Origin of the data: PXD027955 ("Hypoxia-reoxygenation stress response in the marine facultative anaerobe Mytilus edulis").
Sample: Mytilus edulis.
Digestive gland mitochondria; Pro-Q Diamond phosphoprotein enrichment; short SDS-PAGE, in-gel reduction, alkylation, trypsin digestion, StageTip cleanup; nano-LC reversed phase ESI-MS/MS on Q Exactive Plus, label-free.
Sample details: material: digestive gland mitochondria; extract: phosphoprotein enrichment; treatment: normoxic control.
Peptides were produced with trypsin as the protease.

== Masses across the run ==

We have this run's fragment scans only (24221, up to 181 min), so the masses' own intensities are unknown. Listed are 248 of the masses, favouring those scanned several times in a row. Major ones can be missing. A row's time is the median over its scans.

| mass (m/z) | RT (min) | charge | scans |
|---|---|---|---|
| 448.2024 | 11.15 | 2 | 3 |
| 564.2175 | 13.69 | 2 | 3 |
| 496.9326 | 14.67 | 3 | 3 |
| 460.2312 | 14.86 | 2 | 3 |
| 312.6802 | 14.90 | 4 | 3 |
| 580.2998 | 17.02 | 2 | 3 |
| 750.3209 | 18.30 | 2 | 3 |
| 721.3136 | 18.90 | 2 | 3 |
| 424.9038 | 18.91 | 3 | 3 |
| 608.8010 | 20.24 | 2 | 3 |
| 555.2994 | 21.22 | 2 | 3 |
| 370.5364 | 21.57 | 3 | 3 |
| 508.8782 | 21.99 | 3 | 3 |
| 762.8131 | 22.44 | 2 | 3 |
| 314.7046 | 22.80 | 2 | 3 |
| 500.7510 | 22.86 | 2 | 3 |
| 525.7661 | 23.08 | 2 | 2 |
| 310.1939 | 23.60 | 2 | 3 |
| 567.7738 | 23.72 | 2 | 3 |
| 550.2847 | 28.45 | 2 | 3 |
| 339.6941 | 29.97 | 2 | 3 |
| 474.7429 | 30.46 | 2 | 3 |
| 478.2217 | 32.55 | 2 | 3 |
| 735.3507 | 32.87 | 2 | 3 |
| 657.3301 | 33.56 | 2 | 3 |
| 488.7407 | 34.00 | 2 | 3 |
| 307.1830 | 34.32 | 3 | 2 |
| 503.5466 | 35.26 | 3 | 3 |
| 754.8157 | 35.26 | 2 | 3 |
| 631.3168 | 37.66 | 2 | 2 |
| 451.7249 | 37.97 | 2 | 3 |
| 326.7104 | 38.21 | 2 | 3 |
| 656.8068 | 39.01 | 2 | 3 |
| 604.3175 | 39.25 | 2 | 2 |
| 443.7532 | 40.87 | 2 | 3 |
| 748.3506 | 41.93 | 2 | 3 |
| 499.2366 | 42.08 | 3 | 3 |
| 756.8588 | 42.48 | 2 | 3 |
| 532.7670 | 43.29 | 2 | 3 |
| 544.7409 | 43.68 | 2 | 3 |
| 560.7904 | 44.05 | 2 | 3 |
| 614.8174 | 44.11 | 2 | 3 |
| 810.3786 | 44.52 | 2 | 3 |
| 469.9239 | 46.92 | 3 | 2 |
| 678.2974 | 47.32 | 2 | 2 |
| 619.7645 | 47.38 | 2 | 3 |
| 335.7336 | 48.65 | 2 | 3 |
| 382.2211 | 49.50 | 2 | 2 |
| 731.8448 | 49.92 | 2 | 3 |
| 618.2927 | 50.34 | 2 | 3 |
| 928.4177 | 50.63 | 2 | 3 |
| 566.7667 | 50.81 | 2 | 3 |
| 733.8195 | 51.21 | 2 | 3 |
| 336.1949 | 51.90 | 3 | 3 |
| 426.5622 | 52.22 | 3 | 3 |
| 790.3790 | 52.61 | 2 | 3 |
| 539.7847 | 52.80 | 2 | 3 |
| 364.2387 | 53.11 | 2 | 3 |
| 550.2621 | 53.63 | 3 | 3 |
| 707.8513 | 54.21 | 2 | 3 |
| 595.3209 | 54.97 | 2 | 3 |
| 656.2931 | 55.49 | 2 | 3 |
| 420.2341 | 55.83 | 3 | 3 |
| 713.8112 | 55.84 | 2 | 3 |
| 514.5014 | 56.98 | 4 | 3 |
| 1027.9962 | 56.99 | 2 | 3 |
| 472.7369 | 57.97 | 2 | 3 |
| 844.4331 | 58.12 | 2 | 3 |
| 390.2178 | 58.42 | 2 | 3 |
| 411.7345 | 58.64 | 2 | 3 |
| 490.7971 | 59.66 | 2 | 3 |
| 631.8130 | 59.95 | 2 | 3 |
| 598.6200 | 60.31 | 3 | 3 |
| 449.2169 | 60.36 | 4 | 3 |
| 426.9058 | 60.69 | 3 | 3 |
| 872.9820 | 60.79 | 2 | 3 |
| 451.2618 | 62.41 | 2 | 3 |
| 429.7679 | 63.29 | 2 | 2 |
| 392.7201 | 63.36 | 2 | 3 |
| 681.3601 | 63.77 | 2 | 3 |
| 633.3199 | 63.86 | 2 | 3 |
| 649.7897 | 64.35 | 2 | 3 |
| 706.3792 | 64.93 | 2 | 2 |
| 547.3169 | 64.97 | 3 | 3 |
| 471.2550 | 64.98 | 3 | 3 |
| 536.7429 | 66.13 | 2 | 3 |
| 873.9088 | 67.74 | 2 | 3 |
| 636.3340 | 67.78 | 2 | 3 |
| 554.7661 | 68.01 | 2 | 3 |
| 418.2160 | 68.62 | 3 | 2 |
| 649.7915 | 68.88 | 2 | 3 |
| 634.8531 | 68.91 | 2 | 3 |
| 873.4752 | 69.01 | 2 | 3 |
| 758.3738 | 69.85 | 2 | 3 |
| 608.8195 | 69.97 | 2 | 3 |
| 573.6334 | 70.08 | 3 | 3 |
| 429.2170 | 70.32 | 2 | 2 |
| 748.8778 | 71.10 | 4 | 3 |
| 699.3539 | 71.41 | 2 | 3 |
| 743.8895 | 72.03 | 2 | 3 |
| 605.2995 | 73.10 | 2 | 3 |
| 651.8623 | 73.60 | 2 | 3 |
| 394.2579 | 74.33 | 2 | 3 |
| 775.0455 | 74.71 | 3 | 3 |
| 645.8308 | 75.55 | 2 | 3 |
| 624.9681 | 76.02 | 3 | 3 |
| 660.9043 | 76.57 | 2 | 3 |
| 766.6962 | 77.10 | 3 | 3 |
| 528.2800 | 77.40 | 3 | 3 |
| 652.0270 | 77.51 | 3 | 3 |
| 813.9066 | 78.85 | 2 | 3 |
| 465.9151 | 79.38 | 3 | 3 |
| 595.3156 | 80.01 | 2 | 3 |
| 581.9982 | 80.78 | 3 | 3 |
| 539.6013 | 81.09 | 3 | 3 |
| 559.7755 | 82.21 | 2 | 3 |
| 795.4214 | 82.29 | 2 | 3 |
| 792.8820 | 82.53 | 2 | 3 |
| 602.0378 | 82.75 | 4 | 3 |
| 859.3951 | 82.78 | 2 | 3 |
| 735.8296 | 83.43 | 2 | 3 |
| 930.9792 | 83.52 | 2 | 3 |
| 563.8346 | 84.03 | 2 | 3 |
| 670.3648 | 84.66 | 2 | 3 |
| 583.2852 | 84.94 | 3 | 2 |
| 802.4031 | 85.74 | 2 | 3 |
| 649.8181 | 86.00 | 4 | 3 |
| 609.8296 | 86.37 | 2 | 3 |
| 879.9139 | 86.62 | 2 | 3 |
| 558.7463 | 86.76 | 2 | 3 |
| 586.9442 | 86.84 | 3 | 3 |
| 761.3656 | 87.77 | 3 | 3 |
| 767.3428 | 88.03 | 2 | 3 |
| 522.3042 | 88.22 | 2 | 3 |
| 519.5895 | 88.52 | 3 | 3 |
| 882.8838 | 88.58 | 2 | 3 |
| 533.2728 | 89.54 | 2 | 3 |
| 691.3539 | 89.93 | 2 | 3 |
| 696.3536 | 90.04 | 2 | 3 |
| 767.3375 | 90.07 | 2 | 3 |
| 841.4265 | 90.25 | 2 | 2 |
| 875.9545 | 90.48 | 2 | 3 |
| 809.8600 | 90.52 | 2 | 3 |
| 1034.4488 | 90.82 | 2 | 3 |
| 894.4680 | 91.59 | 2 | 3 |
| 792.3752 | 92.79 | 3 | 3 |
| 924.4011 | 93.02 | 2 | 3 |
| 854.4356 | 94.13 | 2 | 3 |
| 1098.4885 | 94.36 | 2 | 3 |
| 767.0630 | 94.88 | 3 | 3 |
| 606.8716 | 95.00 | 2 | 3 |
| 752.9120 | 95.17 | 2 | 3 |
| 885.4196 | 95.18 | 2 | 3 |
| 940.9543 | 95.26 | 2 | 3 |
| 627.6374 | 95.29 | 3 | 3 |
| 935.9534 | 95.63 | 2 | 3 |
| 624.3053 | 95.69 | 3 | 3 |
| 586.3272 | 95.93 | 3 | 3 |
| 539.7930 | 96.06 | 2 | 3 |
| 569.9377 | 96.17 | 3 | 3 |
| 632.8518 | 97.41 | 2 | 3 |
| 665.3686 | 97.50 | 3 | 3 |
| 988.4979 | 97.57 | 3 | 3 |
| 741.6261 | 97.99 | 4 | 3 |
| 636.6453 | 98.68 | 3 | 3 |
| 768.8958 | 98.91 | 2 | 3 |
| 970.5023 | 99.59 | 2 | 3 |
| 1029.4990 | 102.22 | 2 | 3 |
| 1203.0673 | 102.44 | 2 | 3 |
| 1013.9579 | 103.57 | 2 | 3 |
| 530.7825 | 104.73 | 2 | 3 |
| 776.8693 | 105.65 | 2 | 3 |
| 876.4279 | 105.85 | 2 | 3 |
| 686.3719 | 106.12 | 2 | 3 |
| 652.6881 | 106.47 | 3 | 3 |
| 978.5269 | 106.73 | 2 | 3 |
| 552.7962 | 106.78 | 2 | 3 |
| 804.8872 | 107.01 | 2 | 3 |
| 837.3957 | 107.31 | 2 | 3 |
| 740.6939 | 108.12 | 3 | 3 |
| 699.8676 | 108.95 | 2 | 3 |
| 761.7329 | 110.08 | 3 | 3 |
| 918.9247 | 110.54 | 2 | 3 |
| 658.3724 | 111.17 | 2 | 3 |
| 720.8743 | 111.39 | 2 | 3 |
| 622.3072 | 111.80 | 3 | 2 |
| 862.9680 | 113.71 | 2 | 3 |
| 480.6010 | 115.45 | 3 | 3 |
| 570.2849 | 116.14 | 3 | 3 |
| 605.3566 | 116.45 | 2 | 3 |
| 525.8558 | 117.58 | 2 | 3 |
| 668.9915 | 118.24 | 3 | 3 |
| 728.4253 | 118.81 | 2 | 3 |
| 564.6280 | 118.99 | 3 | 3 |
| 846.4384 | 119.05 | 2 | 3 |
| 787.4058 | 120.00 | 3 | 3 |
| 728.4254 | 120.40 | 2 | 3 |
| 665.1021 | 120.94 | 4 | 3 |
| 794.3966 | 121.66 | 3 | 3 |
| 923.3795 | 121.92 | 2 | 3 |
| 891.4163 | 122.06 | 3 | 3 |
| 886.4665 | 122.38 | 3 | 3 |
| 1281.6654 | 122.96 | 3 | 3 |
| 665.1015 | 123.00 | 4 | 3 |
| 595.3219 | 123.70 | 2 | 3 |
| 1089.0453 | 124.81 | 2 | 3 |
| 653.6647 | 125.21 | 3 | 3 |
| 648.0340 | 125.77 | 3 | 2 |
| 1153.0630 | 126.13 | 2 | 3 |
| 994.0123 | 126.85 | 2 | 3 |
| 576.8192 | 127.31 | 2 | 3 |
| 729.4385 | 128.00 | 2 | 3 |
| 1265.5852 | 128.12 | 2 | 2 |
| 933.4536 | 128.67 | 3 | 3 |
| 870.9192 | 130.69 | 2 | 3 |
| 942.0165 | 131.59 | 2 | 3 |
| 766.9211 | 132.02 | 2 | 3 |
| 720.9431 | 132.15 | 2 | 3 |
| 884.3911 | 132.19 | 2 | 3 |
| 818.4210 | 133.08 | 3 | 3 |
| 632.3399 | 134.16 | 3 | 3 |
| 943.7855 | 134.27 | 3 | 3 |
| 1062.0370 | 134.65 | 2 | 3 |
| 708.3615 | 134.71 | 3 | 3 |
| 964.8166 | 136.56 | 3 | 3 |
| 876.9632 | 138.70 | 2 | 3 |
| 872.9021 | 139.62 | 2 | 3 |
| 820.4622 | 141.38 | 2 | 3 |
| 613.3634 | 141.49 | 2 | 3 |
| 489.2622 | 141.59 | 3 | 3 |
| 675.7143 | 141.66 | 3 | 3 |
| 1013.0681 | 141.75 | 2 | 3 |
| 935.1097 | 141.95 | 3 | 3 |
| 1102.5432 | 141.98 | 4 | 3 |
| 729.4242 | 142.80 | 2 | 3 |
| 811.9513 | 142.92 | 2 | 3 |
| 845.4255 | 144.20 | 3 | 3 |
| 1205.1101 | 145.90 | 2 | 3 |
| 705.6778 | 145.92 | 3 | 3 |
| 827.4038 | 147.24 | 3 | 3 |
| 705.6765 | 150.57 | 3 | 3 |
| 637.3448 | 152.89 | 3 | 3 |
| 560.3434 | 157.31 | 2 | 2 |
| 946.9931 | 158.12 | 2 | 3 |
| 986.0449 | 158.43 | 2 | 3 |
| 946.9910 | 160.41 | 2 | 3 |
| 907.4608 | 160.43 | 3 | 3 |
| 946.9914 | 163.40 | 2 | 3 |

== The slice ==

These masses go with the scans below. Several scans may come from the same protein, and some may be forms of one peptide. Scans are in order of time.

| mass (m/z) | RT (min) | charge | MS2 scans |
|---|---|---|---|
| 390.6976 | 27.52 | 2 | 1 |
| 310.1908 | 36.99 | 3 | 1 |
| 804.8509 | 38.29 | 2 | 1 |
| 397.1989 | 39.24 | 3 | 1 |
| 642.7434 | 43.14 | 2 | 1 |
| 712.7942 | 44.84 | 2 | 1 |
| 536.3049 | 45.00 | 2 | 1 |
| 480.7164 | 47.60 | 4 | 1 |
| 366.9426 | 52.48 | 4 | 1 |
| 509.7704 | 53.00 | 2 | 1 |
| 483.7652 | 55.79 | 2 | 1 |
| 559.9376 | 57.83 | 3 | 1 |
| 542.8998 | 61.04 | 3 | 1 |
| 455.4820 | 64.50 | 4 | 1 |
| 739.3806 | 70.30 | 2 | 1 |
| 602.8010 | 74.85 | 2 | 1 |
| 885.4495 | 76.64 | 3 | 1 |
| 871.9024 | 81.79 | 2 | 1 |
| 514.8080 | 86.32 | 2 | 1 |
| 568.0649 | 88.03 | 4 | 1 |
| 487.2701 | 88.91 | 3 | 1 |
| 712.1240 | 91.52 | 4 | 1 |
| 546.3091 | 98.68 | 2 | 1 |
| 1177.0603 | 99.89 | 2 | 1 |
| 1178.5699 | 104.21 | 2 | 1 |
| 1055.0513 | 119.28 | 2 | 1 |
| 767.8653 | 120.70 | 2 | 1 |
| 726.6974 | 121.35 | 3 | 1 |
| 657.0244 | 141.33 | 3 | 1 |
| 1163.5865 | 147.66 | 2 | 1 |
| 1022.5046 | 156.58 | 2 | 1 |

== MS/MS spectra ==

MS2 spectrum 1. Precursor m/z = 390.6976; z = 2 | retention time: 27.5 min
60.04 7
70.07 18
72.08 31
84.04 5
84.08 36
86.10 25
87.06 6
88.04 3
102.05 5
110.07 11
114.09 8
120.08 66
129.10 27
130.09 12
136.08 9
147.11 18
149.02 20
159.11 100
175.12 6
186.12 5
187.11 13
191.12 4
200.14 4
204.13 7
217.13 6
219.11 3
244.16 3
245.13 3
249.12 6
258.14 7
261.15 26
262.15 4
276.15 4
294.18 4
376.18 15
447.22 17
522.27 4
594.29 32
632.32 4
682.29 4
Peak labels: a2 at 159.11; F immonium at 120.08; K-NH3 immonium at 84.08; y6 at 594.29; V immonium at 72.08; y1-H2O at 129.10; y3 at 261.15; y1 at 147.11; y5 at 447.22; y4 at 376.18; b2 at 187.11; y1-NH3 at 130.09; y2 at 204.13; a1 at 60.04; y2-H2O at 186.12; internal FA-CO at 191.12; internal FA at 219.11; D immonium at 88.04
Peptide matches:
- SVFADGGK (0.99)
Source protein: fatty acid amide hydrolase (MEDL_8387, A0A8S3QD09)

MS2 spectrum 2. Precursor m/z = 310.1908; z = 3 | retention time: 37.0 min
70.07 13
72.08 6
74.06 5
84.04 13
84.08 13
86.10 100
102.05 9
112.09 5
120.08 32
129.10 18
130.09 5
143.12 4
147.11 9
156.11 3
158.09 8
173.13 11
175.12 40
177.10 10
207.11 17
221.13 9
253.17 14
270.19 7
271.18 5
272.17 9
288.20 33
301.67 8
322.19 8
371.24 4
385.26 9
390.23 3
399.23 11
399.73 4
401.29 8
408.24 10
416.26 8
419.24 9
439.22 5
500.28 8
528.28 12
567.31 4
Peak labels: L/I immonium at 86.10; y1 at 175.12; y2 at 288.20; b2-NH3 at 253.17; E-H2O immonium at 84.04; b4 at 528.28; b3 at 399.23; y6++ at 408.24; E immonium at 102.05; a4 at 500.28; y3 at 401.29; y1-NH3 at 158.09; b2 at 270.19; y2-NH3 at 271.18; R-NH3 immonium at 112.09; a3 at 371.24; y6-NH3++ at 399.73
Peptide matches:
- LREELLR (0.50)
- LREELIR (0.50)
Leucine and isoleucine cannot be told apart here.
Source protein: Spectrin beta chain (MEDL_33066, A0A8S3SLQ4)

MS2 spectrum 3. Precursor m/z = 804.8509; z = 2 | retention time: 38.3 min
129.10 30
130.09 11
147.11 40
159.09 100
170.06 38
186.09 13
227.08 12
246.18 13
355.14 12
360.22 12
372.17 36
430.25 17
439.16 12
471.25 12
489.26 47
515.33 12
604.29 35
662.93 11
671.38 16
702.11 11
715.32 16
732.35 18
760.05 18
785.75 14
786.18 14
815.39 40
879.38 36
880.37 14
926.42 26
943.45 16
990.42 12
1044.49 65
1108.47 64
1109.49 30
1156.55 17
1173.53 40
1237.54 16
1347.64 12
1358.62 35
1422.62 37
Peak labels: W immonium at 159.09; y9-CH4SO at 1044.49; y4 at 489.26; y7-CH4SO at 815.39; y10-CH4SO at 1173.53; y1 at 147.11; y12 at 1422.62; y7 at 879.38; b3 at 372.17; y12-CH4SO at 1358.62; y5 at 604.29; y1-H2O at 129.10; y6 at 732.35; y6-NH3 at 715.32; y10 at 1237.54; y8-CH4SO at 943.45; y2 at 246.18; internal GQ at 186.09; b3-NH3 at 355.14; y8-NH3 at 990.42; y4-H2O at 471.25; y3 at 360.22; y1-NH3 at 130.09
Peptide matches:
- WGQETQM[Oxidation]QDENVK (0.99)
Source protein: Galectin (MEDL_20561, A0A8S3RA59)

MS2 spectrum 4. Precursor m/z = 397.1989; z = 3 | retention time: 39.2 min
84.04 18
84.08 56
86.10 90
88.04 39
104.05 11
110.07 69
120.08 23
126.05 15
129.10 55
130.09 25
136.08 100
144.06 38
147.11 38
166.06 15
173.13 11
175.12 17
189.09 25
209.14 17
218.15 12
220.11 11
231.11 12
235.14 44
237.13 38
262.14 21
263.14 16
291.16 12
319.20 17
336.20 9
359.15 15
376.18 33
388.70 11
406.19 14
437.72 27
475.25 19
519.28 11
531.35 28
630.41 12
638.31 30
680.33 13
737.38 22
Peak labels: Y immonium at 136.08; H immonium at 110.07; K-NH3 immonium at 84.08; y1-H2O at 129.10; internal VY-CO at 235.14; a1 at 88.04; y1 at 147.11; internal VH at 237.13; y3 at 376.18; y5 at 638.31; y7++ at 437.72; y1-NH3 at 130.09; a2 at 189.09; y6 at 737.38; y2 at 262.14; y4 at 475.25; internal VH-CO at 209.14; internal VY at 263.14; y3-NH3 at 359.15; internal VHV at 336.20
Peptide matches:
- DTVHVYVNDK (0.99)
Source protein: Galectin (MEDL_20561, A0A8S3RA59)

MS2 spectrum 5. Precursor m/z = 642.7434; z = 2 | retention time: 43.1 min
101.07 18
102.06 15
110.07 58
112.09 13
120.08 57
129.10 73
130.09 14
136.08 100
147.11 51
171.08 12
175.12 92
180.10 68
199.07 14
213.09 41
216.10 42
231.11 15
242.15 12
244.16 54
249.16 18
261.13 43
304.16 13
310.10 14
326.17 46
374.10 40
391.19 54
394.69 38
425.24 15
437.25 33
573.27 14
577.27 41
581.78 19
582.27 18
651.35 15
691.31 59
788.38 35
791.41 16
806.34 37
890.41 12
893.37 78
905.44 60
Peak labels: y1 at 175.12; y7 at 893.37; y5 at 691.31; y3 at 391.19; y4 at 577.27; b3-H2O at 374.10; y6 at 806.34; a1 at 102.06; R-NH3 immonium at 112.09; y2 at 304.16
Peptide matches:
- EDM[Oxidation]SDNWSER (0.99)
Source protein: Spectrin beta chain (MEDL_33066, A0A8S3SLQ4)

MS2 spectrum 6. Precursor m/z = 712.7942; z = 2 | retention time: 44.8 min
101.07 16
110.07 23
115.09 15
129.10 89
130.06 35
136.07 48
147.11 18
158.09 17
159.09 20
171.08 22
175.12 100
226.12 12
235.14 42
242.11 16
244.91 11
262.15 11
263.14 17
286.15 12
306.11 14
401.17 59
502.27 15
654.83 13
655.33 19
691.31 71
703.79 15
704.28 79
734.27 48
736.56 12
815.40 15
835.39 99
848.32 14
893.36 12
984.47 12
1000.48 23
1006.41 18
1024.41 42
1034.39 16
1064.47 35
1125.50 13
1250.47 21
Relative to scan 5, the neutral mass is about 140.10 Da heavier. The peaks in common include scan 5's y1, y5 and y7.
Peak labels: y1 at 175.12; parent-NH3++ at 704.28; y5 at 691.31; b3 at 401.17; b6 at 734.27; y8 at 1024.41; b10 at 1250.47; W immonium at 159.09; y8-H2O at 1006.41; y1-NH3 at 158.09; b8 at 1034.39; parent-H2O++ at 703.79; b7 at 848.32; b2 at 286.15; y7 at 893.36
Peptide matches:
- REDMSDNWSER (0.99)
Source protein: Spectrin beta chain (MEDL_33066, A0A8S3SLQ4)

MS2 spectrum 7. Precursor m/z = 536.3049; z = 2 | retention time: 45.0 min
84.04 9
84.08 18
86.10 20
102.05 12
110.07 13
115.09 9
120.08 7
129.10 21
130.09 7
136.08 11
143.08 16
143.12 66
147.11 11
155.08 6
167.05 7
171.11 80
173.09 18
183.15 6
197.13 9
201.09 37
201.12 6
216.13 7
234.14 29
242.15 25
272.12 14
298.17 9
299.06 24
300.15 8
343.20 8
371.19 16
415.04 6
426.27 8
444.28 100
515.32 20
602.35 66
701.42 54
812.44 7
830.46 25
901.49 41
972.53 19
Peak labels: y4 at 444.28; b2 at 171.11; y6 at 602.35; a2 at 143.12; y7 at 701.42; y9 at 901.49; internal AE at 201.09; y2 at 234.14; b3 at 242.15; y8 at 830.46; y1-H2O at 129.10; L/I immonium at 86.10; y5 at 515.32; y10 at 972.53; internal AE-CO at 173.09; K-NH3 immonium at 84.08; b4 at 371.19; internal AA at 143.08; internal AAE at 272.12; E immonium at 102.05; y1 at 147.11; internal AA-CO at 115.09; E-H2O immonium at 84.04; internal PLS at 298.17; a4 at 343.20; internal AEV at 300.15; y4-H2O at 426.27; y1-NH3 at 130.09; y8-H2O at 812.44; y2-H2O at 216.13; internal LS at 201.12
Peptide matches:
- VAAEVSAPLSK (0.99)
Source protein: a variant or close relative of FLOT (MEDL_4428, A0A8S3Q062)

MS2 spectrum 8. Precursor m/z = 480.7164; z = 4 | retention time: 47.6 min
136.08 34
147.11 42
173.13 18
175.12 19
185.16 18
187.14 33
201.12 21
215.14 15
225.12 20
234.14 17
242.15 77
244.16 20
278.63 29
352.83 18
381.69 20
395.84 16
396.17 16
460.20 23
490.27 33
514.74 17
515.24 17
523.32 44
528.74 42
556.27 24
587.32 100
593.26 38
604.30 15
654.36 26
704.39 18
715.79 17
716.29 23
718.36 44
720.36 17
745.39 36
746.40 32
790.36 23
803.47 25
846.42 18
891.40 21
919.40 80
Peak labels: b7 at 919.40; y1 at 147.11; b8++ at 528.74; b9++ at 593.26; y5 at 490.27; b4++ at 278.63; b4 at 556.27; b6 at 790.36; b7++ at 460.20; b11++ isotope at 716.29; a7 at 891.40; b8+++ at 352.83; b11++ at 715.79; y2 at 234.14; b9+++ isotope at 396.17; b9+++ at 395.84; y6 at 604.30
Peptide matches:
- HRFDSFEHEMNANASK (0.99)
Source protein: Spectrin beta chain (MEDL_33066, A0A8S3SLQ4)

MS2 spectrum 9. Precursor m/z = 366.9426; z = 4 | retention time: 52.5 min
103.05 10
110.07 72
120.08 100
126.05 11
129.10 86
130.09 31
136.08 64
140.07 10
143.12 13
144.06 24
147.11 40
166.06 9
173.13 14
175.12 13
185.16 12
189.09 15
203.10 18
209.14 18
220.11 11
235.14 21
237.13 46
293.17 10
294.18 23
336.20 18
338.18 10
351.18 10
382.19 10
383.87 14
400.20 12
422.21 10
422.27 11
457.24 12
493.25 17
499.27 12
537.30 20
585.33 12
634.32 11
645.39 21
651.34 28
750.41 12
Compared with scan 4, the neutral mass is about 275.17 Da heavier. The peaks in common include that scan's y1. Shifted by that mass: that scan's y2 to 537.30 (y4 here), y3 to 651.34 (y5 here), y4 to 750.41 (y6 here).
Peak labels: F immonium at 120.08; y1-H2O at 129.10; H immonium at 110.07; Y immonium at 136.08; internal VH at 237.13; y1 at 147.11; y1-NH3 at 130.09; y5 at 651.34; y2 at 294.18; y4 at 537.30; internal VHV at 336.20; internal VH-CO at 209.14; a2 at 189.09; y9+++ at 383.87; y7++ at 457.24; y6 at 750.41; internal HVY at 400.20; y5-NH3 at 634.32; y3 at 422.27; y8+++ at 338.18
Peptide matches:
- DTVHVYVNDKFK (0.99)
Source protein: Galectin (MEDL_20561, A0A8S3RA59)

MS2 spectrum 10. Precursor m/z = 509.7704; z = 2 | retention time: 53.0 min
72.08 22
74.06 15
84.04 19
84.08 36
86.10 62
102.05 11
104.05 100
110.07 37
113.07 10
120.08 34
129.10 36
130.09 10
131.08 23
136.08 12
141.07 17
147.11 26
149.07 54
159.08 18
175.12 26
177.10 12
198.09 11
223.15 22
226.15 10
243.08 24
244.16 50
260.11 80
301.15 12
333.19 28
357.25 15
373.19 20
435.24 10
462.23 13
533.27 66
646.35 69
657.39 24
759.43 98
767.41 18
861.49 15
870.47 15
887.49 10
Peak labels: M immonium at 104.05; y7 at 759.43; b2 at 260.11; y6 at 646.35; y5 at 533.27; L/I immonium at 86.10; y3 at 333.19; y1 at 175.12; b2-NH3 at 243.08; internal GT-CO at 131.08; b3 at 373.19; E-H2O immonium at 84.04; internal GT at 159.08; internal GT-H2O at 141.07; T immonium at 74.06; y8-NH3 at 870.47; y4 at 462.23; E immonium at 102.05; y8-H2O++ at 435.24; y8 at 887.49
Peptide matches:
- MQLIAEGTR (0.99)
Source protein: FLOT (MEDL_4428, A0A8S3Q062)

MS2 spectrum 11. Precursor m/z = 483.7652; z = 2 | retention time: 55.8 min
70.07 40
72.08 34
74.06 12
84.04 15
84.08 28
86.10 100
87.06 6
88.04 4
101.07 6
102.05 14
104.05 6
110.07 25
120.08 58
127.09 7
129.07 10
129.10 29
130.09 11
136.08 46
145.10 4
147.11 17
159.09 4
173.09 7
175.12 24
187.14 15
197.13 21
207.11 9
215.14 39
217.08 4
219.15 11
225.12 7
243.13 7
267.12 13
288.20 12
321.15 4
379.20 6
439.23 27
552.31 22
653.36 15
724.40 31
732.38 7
Peak labels: L/I immonium at 86.10; Y immonium at 136.08; a2 at 215.14; y6 at 724.40; y3 at 439.23; y1 at 175.12; y4 at 552.31; E-H2O immonium at 84.04; y5 at 653.36; a1 at 102.05; T immonium at 74.06; b2-H2O at 225.12; internal AT at 173.09; b2 at 243.13; internal AT-CO at 145.10; y2-NH3 at 321.15
Peptide matches:
- EIATITYR (0.99)
Source protein: Homoserine O-acetyltransferase,L-serine/homoserine O-acetyltransferase,Serine O-succinyltransferase (MEDL_53399, A0A8S3U6C0)

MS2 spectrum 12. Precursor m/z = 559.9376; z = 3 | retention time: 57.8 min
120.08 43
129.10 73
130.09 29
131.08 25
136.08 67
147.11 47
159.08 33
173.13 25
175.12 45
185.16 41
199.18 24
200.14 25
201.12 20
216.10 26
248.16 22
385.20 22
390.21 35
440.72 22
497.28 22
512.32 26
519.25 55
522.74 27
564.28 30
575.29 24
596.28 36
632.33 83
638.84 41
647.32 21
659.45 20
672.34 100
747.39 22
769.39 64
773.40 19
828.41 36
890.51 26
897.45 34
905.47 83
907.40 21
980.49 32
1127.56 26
Peak labels: y5 at 632.33; y6 at 769.39; y4 at 519.25; y1 at 175.12; F immonium at 120.08; y9++ at 596.28; y3 at 390.21; y7 at 897.45; b2 at 159.08; y8-CH4SO at 980.49; y9-CH4SO++ at 564.28; y8++ at 522.74; y9-CH4SO at 1127.56; a2 at 131.08; y6++ at 385.20
Peptide matches:
- TGTNLFM[Oxidation]QHLESQR (0.99)
Source protein: Uncharacterized protein (MEDL_24036, A0A8S3RNQ2)

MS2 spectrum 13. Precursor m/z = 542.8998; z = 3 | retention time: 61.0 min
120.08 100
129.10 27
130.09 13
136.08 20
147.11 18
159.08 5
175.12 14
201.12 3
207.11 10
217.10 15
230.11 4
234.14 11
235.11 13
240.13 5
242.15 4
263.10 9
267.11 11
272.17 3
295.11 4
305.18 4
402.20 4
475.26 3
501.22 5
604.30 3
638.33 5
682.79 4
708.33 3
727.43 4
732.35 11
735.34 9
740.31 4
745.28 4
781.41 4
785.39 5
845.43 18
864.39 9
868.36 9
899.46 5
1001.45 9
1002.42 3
Compared with scan 8, the neutral mass is about 293.16 Da lighter. Recurring here: scan 8's y1, y2 and y6. Moved by the same mass: that scan's b4 to 263.10 (b2 here).
Peak labels: F immonium at 120.08; y1-H2O at 129.10; y1 at 147.11; a2 at 235.11; y1-NH3 at 130.09; y2 at 234.14; internal EH at 267.11; y9 at 1001.45; y8 at 864.39; b2 at 263.10; y7 at 735.34; internal AS at 159.08; y9++ at 501.22; b6-H2O at 745.28; y3 at 305.18; y12++ at 682.79; y13++ at 740.31; y4-NH3 at 402.20; y6 at 604.30
Peptide matches:
- FDSFEHEMNANASK (0.99)
Source protein: Spectrin beta chain (MEDL_33066, A0A8S3SLQ4)

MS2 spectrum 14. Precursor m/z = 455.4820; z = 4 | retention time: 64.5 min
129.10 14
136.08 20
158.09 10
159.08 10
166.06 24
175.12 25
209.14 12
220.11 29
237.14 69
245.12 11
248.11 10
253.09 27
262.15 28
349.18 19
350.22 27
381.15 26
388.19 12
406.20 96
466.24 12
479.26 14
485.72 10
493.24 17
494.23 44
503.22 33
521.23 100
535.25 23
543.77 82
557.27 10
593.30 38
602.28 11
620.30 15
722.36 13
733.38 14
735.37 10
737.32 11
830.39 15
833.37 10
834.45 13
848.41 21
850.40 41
Peak labels: y5 at 521.23; y4 at 406.20; b10++ at 543.77; b2 at 237.14; internal HLEN at 494.23; b5 at 593.30; y5-H2O at 503.22; y2 at 262.15; b3 at 350.22; internal HD at 253.09; internal GAHD at 381.15; y1 at 175.12; b10-NH3++ at 535.25; y8 at 848.41; y3 at 349.18; y9++ at 493.24; y6 at 620.30; y8-H2O at 830.39; b4 at 479.26; y7 at 733.38; y4-H2O at 388.19; a2 at 209.14; y6-H2O at 602.28; y2-NH3 at 245.12; y1-NH3 at 158.09
Peptide matches:
- VHLENLGAHDIVDGSSR (0.99)
Source protein: Spectrin beta chain (MEDL_33066, A0A8S3SLQ4)

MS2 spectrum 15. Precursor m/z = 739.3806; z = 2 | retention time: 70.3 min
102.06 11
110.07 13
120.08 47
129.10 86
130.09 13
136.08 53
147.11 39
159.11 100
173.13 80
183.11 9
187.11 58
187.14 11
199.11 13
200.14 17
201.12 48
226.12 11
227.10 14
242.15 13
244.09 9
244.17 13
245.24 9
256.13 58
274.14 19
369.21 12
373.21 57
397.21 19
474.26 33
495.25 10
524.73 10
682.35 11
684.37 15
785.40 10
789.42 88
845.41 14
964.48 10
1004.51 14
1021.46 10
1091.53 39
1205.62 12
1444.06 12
Peak labels: a2 at 159.11; y7 at 789.42; y1-H2O at 129.10; internal SL-CO at 173.13; b2 at 187.11; b3-H2O at 256.13; y3 at 373.21; internal SL at 201.12; F immonium at 120.08; y10 at 1091.53; y1 at 147.11; b5 at 474.26; b3 at 274.14; internal PE at 227.10; b10 at 1004.51; internal TP at 199.11; y1-NH3 at 130.09; b4-H2O at 369.21; internal QP at 226.12; E immonium at 102.06; internal SL-H2O at 183.11
Peptide matches:
- SVSLSSQPFATPEK (0.99)
Source protein: COG3 (MEDL_28504, A0A8S3S6I3)

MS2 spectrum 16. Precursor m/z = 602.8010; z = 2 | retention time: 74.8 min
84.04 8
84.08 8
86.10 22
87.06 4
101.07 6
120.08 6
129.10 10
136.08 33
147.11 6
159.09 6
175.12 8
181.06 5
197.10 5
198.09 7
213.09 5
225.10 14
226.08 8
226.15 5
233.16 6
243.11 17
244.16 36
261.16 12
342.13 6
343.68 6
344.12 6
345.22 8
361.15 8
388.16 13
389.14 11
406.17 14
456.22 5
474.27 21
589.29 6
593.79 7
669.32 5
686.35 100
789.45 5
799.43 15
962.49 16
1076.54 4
Peak labels: y6 at 686.35; Y immonium at 136.08; L/I immonium at 86.10; y4 at 474.27; b2 at 243.11; y8 at 962.49; y7 at 799.43; b3 at 406.17; b2-H2O at 225.10; b3-H2O at 388.16; b3-NH3 at 389.14; y1 at 175.12; E-H2O immonium at 84.04; b2-NH3 at 226.08; y3 at 345.22; parent-H2O++ at 593.79; internal PDE at 342.13; a1 at 101.07; y6++ at 343.68; y5 at 589.29; y6-NH3 at 669.32; internal PD at 213.09; y9 at 1076.54; N immonium at 87.06
Peptide matches:
- QNYIPDELGR (0.99)
Source protein: Spectrin beta chain (MEDL_33066, A0A8S3SLQ4)

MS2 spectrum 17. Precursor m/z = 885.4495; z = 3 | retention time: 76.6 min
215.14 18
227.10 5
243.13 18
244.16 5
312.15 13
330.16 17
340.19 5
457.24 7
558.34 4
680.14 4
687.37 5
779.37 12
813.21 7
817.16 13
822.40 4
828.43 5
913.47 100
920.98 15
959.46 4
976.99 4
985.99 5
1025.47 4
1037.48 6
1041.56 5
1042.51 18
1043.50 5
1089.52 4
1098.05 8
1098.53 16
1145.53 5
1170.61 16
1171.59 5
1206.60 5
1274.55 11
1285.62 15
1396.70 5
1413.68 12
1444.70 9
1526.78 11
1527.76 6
Peak labels: y8 at 913.47; b2 at 243.13; y18++ at 1042.51; a2 at 215.14; b3 at 330.16; y10 at 1170.61; y11 at 1285.62; y16++ at 920.98; b3-H2O at 312.15; y12 at 1413.68; y13 at 1526.78; y8++ at 457.24; y21++ at 1206.60; y9 at 1041.56; y6 at 687.37; internal PE at 227.10; y5 at 558.34; y17-NH3++ at 976.99
Peptide matches:
- LESLQNEADKLQDEKPEEAQAIR (0.99)
Source protein: Spectrin beta chain (MEDL_33066, A0A8S3SLQ4)

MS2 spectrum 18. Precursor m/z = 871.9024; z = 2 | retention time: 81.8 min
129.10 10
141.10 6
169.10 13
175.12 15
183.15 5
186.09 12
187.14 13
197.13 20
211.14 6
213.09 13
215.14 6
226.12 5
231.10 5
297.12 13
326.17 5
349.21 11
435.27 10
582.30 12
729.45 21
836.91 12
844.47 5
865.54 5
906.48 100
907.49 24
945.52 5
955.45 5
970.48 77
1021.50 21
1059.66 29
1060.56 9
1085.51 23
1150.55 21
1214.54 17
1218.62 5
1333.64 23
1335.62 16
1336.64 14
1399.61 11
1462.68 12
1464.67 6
Peak labels: y7-CH4SO at 906.48; y7 at 970.48; y8 at 1085.51; y9-CH4SO at 1150.55; b2-H2O at 197.13; y9 at 1214.54; y11-CH4SO at 1335.62; y1 at 175.12; a2 at 187.14; y4 at 582.30; y11 at 1399.61; y3 at 435.27; b2 at 215.14; y12-CH4SO at 1464.67; b3-H2O at 326.17
Peptide matches:
- ITEGQEDPQYM[Oxidation]FLR (0.99)
Source protein: Spectrin beta chain (MEDL_33066, A0A8S3SLQ4)

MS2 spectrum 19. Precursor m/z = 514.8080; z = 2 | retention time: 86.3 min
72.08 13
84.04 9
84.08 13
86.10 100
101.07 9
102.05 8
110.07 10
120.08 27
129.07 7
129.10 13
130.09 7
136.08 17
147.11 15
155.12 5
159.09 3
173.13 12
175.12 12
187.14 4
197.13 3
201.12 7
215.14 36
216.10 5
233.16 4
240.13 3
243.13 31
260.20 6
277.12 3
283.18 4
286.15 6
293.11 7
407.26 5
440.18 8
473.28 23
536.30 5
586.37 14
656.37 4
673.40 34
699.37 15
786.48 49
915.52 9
Peak labels: L/I immonium at 86.10; y7 at 786.48; a2 at 215.14; y6 at 673.40; b2 at 243.13; y4 at 473.28; y5 at 586.37; internal LS-CO at 173.13; y1 at 175.12; Q immonium at 101.07; y8 at 915.52; E-H2O immonium at 84.04; E immonium at 102.05; internal LS at 201.12; y2-NH3 at 286.15; y6-NH3 at 656.37
Peptide matches:
- LELSLGIQR (0.99)
Source protein: Spectrin beta chain (MEDL_33066, A0A8S3SLQ4)

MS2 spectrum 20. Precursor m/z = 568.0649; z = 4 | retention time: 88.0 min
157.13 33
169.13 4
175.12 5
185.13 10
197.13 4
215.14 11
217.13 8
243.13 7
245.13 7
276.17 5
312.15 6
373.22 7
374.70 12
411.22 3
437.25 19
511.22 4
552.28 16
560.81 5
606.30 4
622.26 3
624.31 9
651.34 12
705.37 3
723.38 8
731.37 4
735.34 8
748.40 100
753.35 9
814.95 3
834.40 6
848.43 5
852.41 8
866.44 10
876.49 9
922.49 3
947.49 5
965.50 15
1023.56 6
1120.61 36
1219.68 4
Peak labels: y6 at 748.40; y9 at 1120.61; a2 at 157.13; y3 at 437.25; y4 at 552.28; y5 at 651.34; y6++ at 374.70; internal TL at 215.14; b2 at 185.13; y7 at 876.49; internal PF-CO at 217.13; internal PFK at 373.22; internal LE at 243.13; internal PF at 245.13; y8 at 1023.56; internal PVD at 312.15; y1 at 175.12; internal FK at 276.17; y9++ at 560.81; internal VP-CO at 169.13; y10 at 1219.68; internal VP at 197.13; y6-NH3 at 731.37; internal PVDV at 411.22
Peptide matches:
- AILESQGHTLVPFKPVDVYR (0.99)
Source protein: fatty acid amide hydrolase (MEDL_8387, A0A8S3QD09)

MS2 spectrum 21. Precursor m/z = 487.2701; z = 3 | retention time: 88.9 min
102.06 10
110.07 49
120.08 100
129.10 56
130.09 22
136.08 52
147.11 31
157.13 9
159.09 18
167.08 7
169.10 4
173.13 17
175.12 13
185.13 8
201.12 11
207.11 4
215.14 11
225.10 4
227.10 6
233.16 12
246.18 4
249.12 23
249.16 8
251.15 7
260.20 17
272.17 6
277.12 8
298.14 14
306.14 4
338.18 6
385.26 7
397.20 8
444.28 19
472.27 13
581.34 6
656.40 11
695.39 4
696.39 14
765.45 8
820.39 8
Peak labels: F immonium at 120.08; y1-H2O at 129.10; Y immonium at 136.08; H immonium at 110.07; y1 at 147.11; a2 at 249.12; y1-NH3 at 130.09; y4 at 444.28; y2 at 260.20; internal SI-CO at 173.13; internal SI at 201.12; E immonium at 102.06; internal LA-CO at 157.13; b2 at 277.12; internal LA at 185.13; y7 at 765.45; internal LH at 251.15; y5 at 581.34; internal AAY at 306.14
Peptide matches:
- FELAAYALHPSIK (0.99)
Source protein: Argininosuccinate synthase (MEDL_19798, A0A8S3REV9)

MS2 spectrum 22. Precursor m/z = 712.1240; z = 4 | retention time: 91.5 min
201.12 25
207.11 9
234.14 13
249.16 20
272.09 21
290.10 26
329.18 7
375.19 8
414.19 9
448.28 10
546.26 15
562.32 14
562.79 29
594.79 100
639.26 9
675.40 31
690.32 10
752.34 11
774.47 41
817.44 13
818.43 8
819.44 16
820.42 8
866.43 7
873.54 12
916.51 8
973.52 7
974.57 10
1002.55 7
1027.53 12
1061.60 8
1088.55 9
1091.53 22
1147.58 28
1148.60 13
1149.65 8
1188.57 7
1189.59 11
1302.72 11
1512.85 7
Peak labels: y7 at 774.47; y6 at 675.40; b3 at 290.10; b3-H2O at 272.09; y5 at 562.32; y2 at 234.14; y8 at 873.54; y13 at 1302.72; y4 at 448.28; y10 at 1061.60; internal SSTV at 375.19; y15 at 1512.85; internal LNT at 329.18
Peptide matches:
- SSDINGM[Oxidation]SLHFKPIGPSSTVVLNTLSK (0.90)
Source protein: Galectin (MEDL_20561, A0A8S3RA59)

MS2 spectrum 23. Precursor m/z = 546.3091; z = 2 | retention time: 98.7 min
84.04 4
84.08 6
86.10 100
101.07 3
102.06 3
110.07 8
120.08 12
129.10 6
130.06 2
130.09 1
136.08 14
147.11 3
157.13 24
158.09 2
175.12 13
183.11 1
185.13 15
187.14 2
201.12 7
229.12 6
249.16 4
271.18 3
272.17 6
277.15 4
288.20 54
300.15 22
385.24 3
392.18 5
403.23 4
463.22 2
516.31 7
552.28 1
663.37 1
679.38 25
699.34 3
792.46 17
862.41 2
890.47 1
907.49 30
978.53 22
Peak labels: L/I immonium at 86.10; y2 at 288.20; y7 at 907.49; y5 at 679.38; a2 at 157.13; b3 at 300.15; y8 at 978.53; y6 at 792.46; b2 at 185.13; Y immonium at 136.08; y1 at 175.12; y4 at 516.31; internal DL-CO at 201.12; internal DL at 229.12; internal DLY at 392.18; y3 at 403.23; internal LY-CO at 249.16; internal LY at 277.15; y2-NH3 at 271.18; y1-NH3 at 158.09; internal ADLY at 463.22; y7-NH3 at 890.47
Peptide matches:
- IADLYIDLR (0.99)
Source protein: Spectrin beta chain (MEDL_33066, A0A8S3SLQ4)

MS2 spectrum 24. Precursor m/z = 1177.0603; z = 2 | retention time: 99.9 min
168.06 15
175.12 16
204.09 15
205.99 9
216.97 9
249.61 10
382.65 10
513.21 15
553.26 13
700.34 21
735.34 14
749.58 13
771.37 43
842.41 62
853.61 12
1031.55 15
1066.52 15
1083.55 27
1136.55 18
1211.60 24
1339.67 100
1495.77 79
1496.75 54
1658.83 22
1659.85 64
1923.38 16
Peak labels: y11 at 1339.67; y13 at 1495.77; y7 at 842.41; y6 at 771.37; y9 at 1083.55; y10 at 1211.60; y14 at 1658.83; y5 at 700.34; y1 at 175.12; y9-NH3 at 1066.52; y4 at 553.26
Peptide matches:
- QFANSM[Oxidation]YGVQQQLAAFNTYR (0.99)
Source protein: Spectrin beta chain (MEDL_33066, A0A8S3SLQ4)

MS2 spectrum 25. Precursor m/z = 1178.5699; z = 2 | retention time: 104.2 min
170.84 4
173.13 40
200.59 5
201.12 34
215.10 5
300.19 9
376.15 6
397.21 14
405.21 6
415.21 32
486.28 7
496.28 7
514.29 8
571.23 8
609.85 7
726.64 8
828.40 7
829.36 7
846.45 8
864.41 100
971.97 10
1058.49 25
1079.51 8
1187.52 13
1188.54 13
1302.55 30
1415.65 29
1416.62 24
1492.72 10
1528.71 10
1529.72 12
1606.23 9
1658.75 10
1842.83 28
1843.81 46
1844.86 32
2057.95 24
Peak labels: y7 at 864.41; a2 at 173.13; b2 at 201.12; b4 at 415.21; y11 at 1302.55; y12 at 1415.65; y16 at 1842.83; y9 at 1058.49; b4-H2O at 397.21; y10 at 1187.52; y13 isotope at 1529.72; y13 at 1528.71; b14 at 1492.72; b3 at 300.19; internal PQSEE at 571.23; b5 at 514.29; b8 at 828.40; b5-H2O at 496.28; y3-H2O at 405.21; internal VD at 215.10
Peptide matches:
- TVVDVGQELIDEGHPQSEEFK (0.99)
Source protein: Spectrin beta chain (MEDL_33066, A0A8S3SLQ4)

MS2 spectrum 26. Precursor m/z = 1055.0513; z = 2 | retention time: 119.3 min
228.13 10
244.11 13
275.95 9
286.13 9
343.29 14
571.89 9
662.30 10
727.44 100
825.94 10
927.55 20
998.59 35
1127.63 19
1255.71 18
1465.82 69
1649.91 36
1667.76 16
Peak labels: y7 at 727.44; y14 at 1465.82; y16 at 1649.91; y10 at 998.59; y9 at 927.55; y11 at 1127.63; y12 at 1255.71; b2 at 244.11
Peptide matches:
- GWESPSPIQEASIPIALTGR (0.90)
Source protein: RNA helicase (MEDL_554, A0A8S3PNU5)

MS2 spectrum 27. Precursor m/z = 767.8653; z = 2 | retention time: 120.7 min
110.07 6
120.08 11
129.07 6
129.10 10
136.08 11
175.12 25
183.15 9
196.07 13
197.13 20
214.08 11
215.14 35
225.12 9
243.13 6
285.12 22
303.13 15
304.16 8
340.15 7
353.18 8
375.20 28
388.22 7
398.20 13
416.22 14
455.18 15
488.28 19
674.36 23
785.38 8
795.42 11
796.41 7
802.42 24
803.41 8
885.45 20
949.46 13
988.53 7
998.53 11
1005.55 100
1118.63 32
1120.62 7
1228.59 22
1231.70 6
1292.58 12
Peak labels: a2 at 215.14; y3 at 375.20; y1 at 175.12; y6 at 802.42; y5 at 674.36; y10-CH4SO at 1228.59; y7-CH4SO at 885.45; y4 at 488.28; b4-H2O at 455.18; y7 at 949.46; y10 at 1292.58; b2-H2O at 225.12; y6-NH3 at 785.38; y2 at 304.16; b3-H2O at 340.15; b2 at 243.13
Peptide matches:
- EIDDLM[Oxidation]QWIAER (0.99)
Source protein: Spectrin beta chain (MEDL_33066, A0A8S3SLQ4)

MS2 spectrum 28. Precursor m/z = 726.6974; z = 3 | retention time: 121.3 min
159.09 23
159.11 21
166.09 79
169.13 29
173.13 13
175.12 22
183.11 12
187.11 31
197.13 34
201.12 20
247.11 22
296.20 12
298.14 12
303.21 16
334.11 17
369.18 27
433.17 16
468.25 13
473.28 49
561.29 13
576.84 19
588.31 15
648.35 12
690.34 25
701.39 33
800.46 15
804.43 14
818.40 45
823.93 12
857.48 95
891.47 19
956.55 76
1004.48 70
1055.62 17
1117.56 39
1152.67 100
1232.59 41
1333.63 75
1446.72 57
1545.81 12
Peak labels: y1 at 175.12; y8 at 891.47; y7 at 804.43; y5 at 648.35
Peptide matches:
- VIESTDELGNDLSGVMTLQR at M+1 (0.60)
Source protein: Spectrin beta chain (MEDL_33066, A0A8S3SLQ4), if the peptide is right

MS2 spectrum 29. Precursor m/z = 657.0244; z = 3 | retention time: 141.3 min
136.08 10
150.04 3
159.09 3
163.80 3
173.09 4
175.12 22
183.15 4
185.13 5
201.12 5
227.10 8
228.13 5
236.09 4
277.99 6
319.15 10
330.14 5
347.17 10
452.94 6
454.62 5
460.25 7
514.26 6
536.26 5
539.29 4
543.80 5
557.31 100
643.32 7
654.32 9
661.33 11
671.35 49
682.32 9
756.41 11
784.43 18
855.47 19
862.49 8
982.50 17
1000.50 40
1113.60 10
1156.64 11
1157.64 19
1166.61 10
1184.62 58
Peak labels: nothing assigned
Peptide matches: unidentified

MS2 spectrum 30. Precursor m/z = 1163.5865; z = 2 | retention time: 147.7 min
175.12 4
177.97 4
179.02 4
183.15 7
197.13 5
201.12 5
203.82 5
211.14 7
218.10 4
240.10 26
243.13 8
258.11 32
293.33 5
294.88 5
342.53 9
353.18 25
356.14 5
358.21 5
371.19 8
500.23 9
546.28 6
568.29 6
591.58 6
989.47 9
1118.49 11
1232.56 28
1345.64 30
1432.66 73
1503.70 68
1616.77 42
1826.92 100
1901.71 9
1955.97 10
Peak labels: y15 at 1826.92; y11 at 1432.66; y12 at 1503.70; y13 at 1616.77; b2 at 258.11; y10 at 1345.64; y9 at 1232.56; b2-H2O at 240.10; b3-H2O at 353.18; y8 at 1118.49; y16 at 1955.97; y7 at 989.47; b4 at 500.23; internal IE at 243.13; b3 at 371.19; internal PI at 211.14; internal PI-CO at 183.15; y4 at 546.28; internal SL at 201.12; y1 at 175.12
Peptide matches:
- EQIEPILASLNEQWEELER (0.99)
Source protein: Spectrin beta chain (MEDL_33066, A0A8S3SLQ4)

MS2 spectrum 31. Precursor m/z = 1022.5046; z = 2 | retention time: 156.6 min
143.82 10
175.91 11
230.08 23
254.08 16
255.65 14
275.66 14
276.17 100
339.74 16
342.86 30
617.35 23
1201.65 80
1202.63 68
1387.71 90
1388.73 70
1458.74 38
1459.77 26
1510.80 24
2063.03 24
Peak labels: y2 at 276.17; y11 at 1387.71; y10 at 1201.65; y12 at 1458.74; b2 at 230.08; y5 at 617.35
Peptide matches:
- DNLNEAWNDLLELIDTR (0.90)
Source protein: Spectrin beta chain (MEDL_33066, A0A8S3SLQ4)

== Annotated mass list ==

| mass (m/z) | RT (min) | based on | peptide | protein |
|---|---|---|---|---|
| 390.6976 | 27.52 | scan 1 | SVFADGGK | fatty acid amide hydrolase (A0A8S3QD09) |
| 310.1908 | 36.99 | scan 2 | LREELLR (I or L uncertain) | Spectrin beta chain (A0A8S3SLQ4) |
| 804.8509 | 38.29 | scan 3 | WGQETQM[Oxidation]QDENVK | Galectin (A0A8S3RA59) |
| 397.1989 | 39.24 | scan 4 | DTVHVYVNDK | Galectin (A0A8S3RA59) |
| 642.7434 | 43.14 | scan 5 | EDM[Oxidation]SDNWSER | Spectrin beta chain (A0A8S3SLQ4) |
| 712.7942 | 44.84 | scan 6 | REDMSDNWSER | Spectrin beta chain (A0A8S3SLQ4) |
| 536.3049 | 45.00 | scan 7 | VAAEVSAPLSK | a variant or close relative of FLOT (A0A8S3Q062) |
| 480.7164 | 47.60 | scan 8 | HRFDSFEHEMNANASK | Spectrin beta chain (A0A8S3SLQ4) |
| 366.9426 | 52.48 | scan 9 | DTVHVYVNDKFK | Galectin (A0A8S3RA59) |
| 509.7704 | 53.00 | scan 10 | MQLIAEGTR | FLOT (A0A8S3Q062) |
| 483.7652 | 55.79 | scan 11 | EIATITYR | Homoserine O-acetyltransferase,L-serine/homoserine O-acetyltransferase,Serine O-succinyltransferase (A0A8S3U6C0) |
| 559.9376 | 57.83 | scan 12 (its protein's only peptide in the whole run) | TGTNLFM[Oxidation]QHLESQR | Uncharacterized protein (A0A8S3RNQ2) (rests on one peptide) |
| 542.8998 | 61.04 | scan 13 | FDSFEHEMNANASK | Spectrin beta chain (A0A8S3SLQ4) |
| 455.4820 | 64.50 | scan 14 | VHLENLGAHDIVDGSSR | Spectrin beta chain (A0A8S3SLQ4) |
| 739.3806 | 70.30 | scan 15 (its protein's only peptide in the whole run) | SVSLSSQPFATPEK | COG3 (A0A8S3S6I3) (rests on one peptide) |
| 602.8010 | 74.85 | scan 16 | QNYIPDELGR | Spectrin beta chain (A0A8S3SLQ4) |
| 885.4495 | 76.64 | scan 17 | LESLQNEADKLQDEKPEEAQAIR | Spectrin beta chain (A0A8S3SLQ4) |
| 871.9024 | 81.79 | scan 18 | ITEGQEDPQYM[Oxidation]FLR | Spectrin beta chain (A0A8S3SLQ4) |
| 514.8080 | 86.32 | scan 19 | LELSLGIQR | Spectrin beta chain (A0A8S3SLQ4) |
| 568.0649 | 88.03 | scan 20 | AILESQGHTLVPFKPVDVYR | fatty acid amide hydrolase (A0A8S3QD09) |
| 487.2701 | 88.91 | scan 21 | FELAAYALHPSIK | Argininosuccinate synthase (A0A8S3REV9) |
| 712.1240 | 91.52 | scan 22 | SSDINGM[Oxidation]SLHFKPIGPSSTVVLNTLSK | Galectin (A0A8S3RA59) |
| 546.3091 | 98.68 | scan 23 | IADLYIDLR | Spectrin beta chain (A0A8S3SLQ4) |
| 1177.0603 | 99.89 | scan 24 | QFANSM[Oxidation]YGVQQQLAAFNTYR | Spectrin beta chain (A0A8S3SLQ4) |
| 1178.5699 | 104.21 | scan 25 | TVVDVGQELIDEGHPQSEEFK | Spectrin beta chain (A0A8S3SLQ4) |
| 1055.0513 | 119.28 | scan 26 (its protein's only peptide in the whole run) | GWESPSPIQEASIPIALTGR | RNA helicase (A0A8S3PNU5) (rests on one peptide) |
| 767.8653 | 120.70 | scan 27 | EIDDLM[Oxidation]QWIAER | Spectrin beta chain (A0A8S3SLQ4) |
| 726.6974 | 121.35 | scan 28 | VIESTDELGNDLSGVMTLQR at M+1 (uncertain) | Spectrin beta chain (A0A8S3SLQ4), if the peptide is right |
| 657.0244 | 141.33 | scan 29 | unknown | - |
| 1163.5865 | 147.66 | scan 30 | EQIEPILASLNEQWEELER | Spectrin beta chain (A0A8S3SLQ4) |
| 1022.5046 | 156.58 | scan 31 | DNLNEAWNDLLELIDTR | Spectrin beta chain (A0A8S3SLQ4) |

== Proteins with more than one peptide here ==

- Scans 1 and 20: 2 peptides of fatty acid amide hydrolase (MEDL_8387, A0A8S3QD09). These scans cover residues 317-336 and 344-351 of its 548 residues.
- Scans 2, 5, 6, 8, 13, 14, 16, 17, 18, 19, 23, 24, 25, 27, 30 and 31: 16 peptides of Spectrin beta chain (MEDL_33066, A0A8S3SLQ4). These scans cover residues 69-77, 122-138, 277-296, 358-364, 472-480, 799-814, 922-944, 1038-1051, 1259-1277, 1454-1474, 1616-1627, 1691-1707, 1735-1744 and 1909-1919 of its 2323 residues. Scan 28 may belong here too.
- Scans 3, 4, 9 and 22: 4 peptides of Galectin (MEDL_20561, A0A8S3RA59). These scans cover residues 75-101, 104-116 and 134-145 of its 172 residues.
- Scans 7 and 10: 2 peptides of FLOT (MEDL_4428, A0A8S3Q062) or of its close relatives.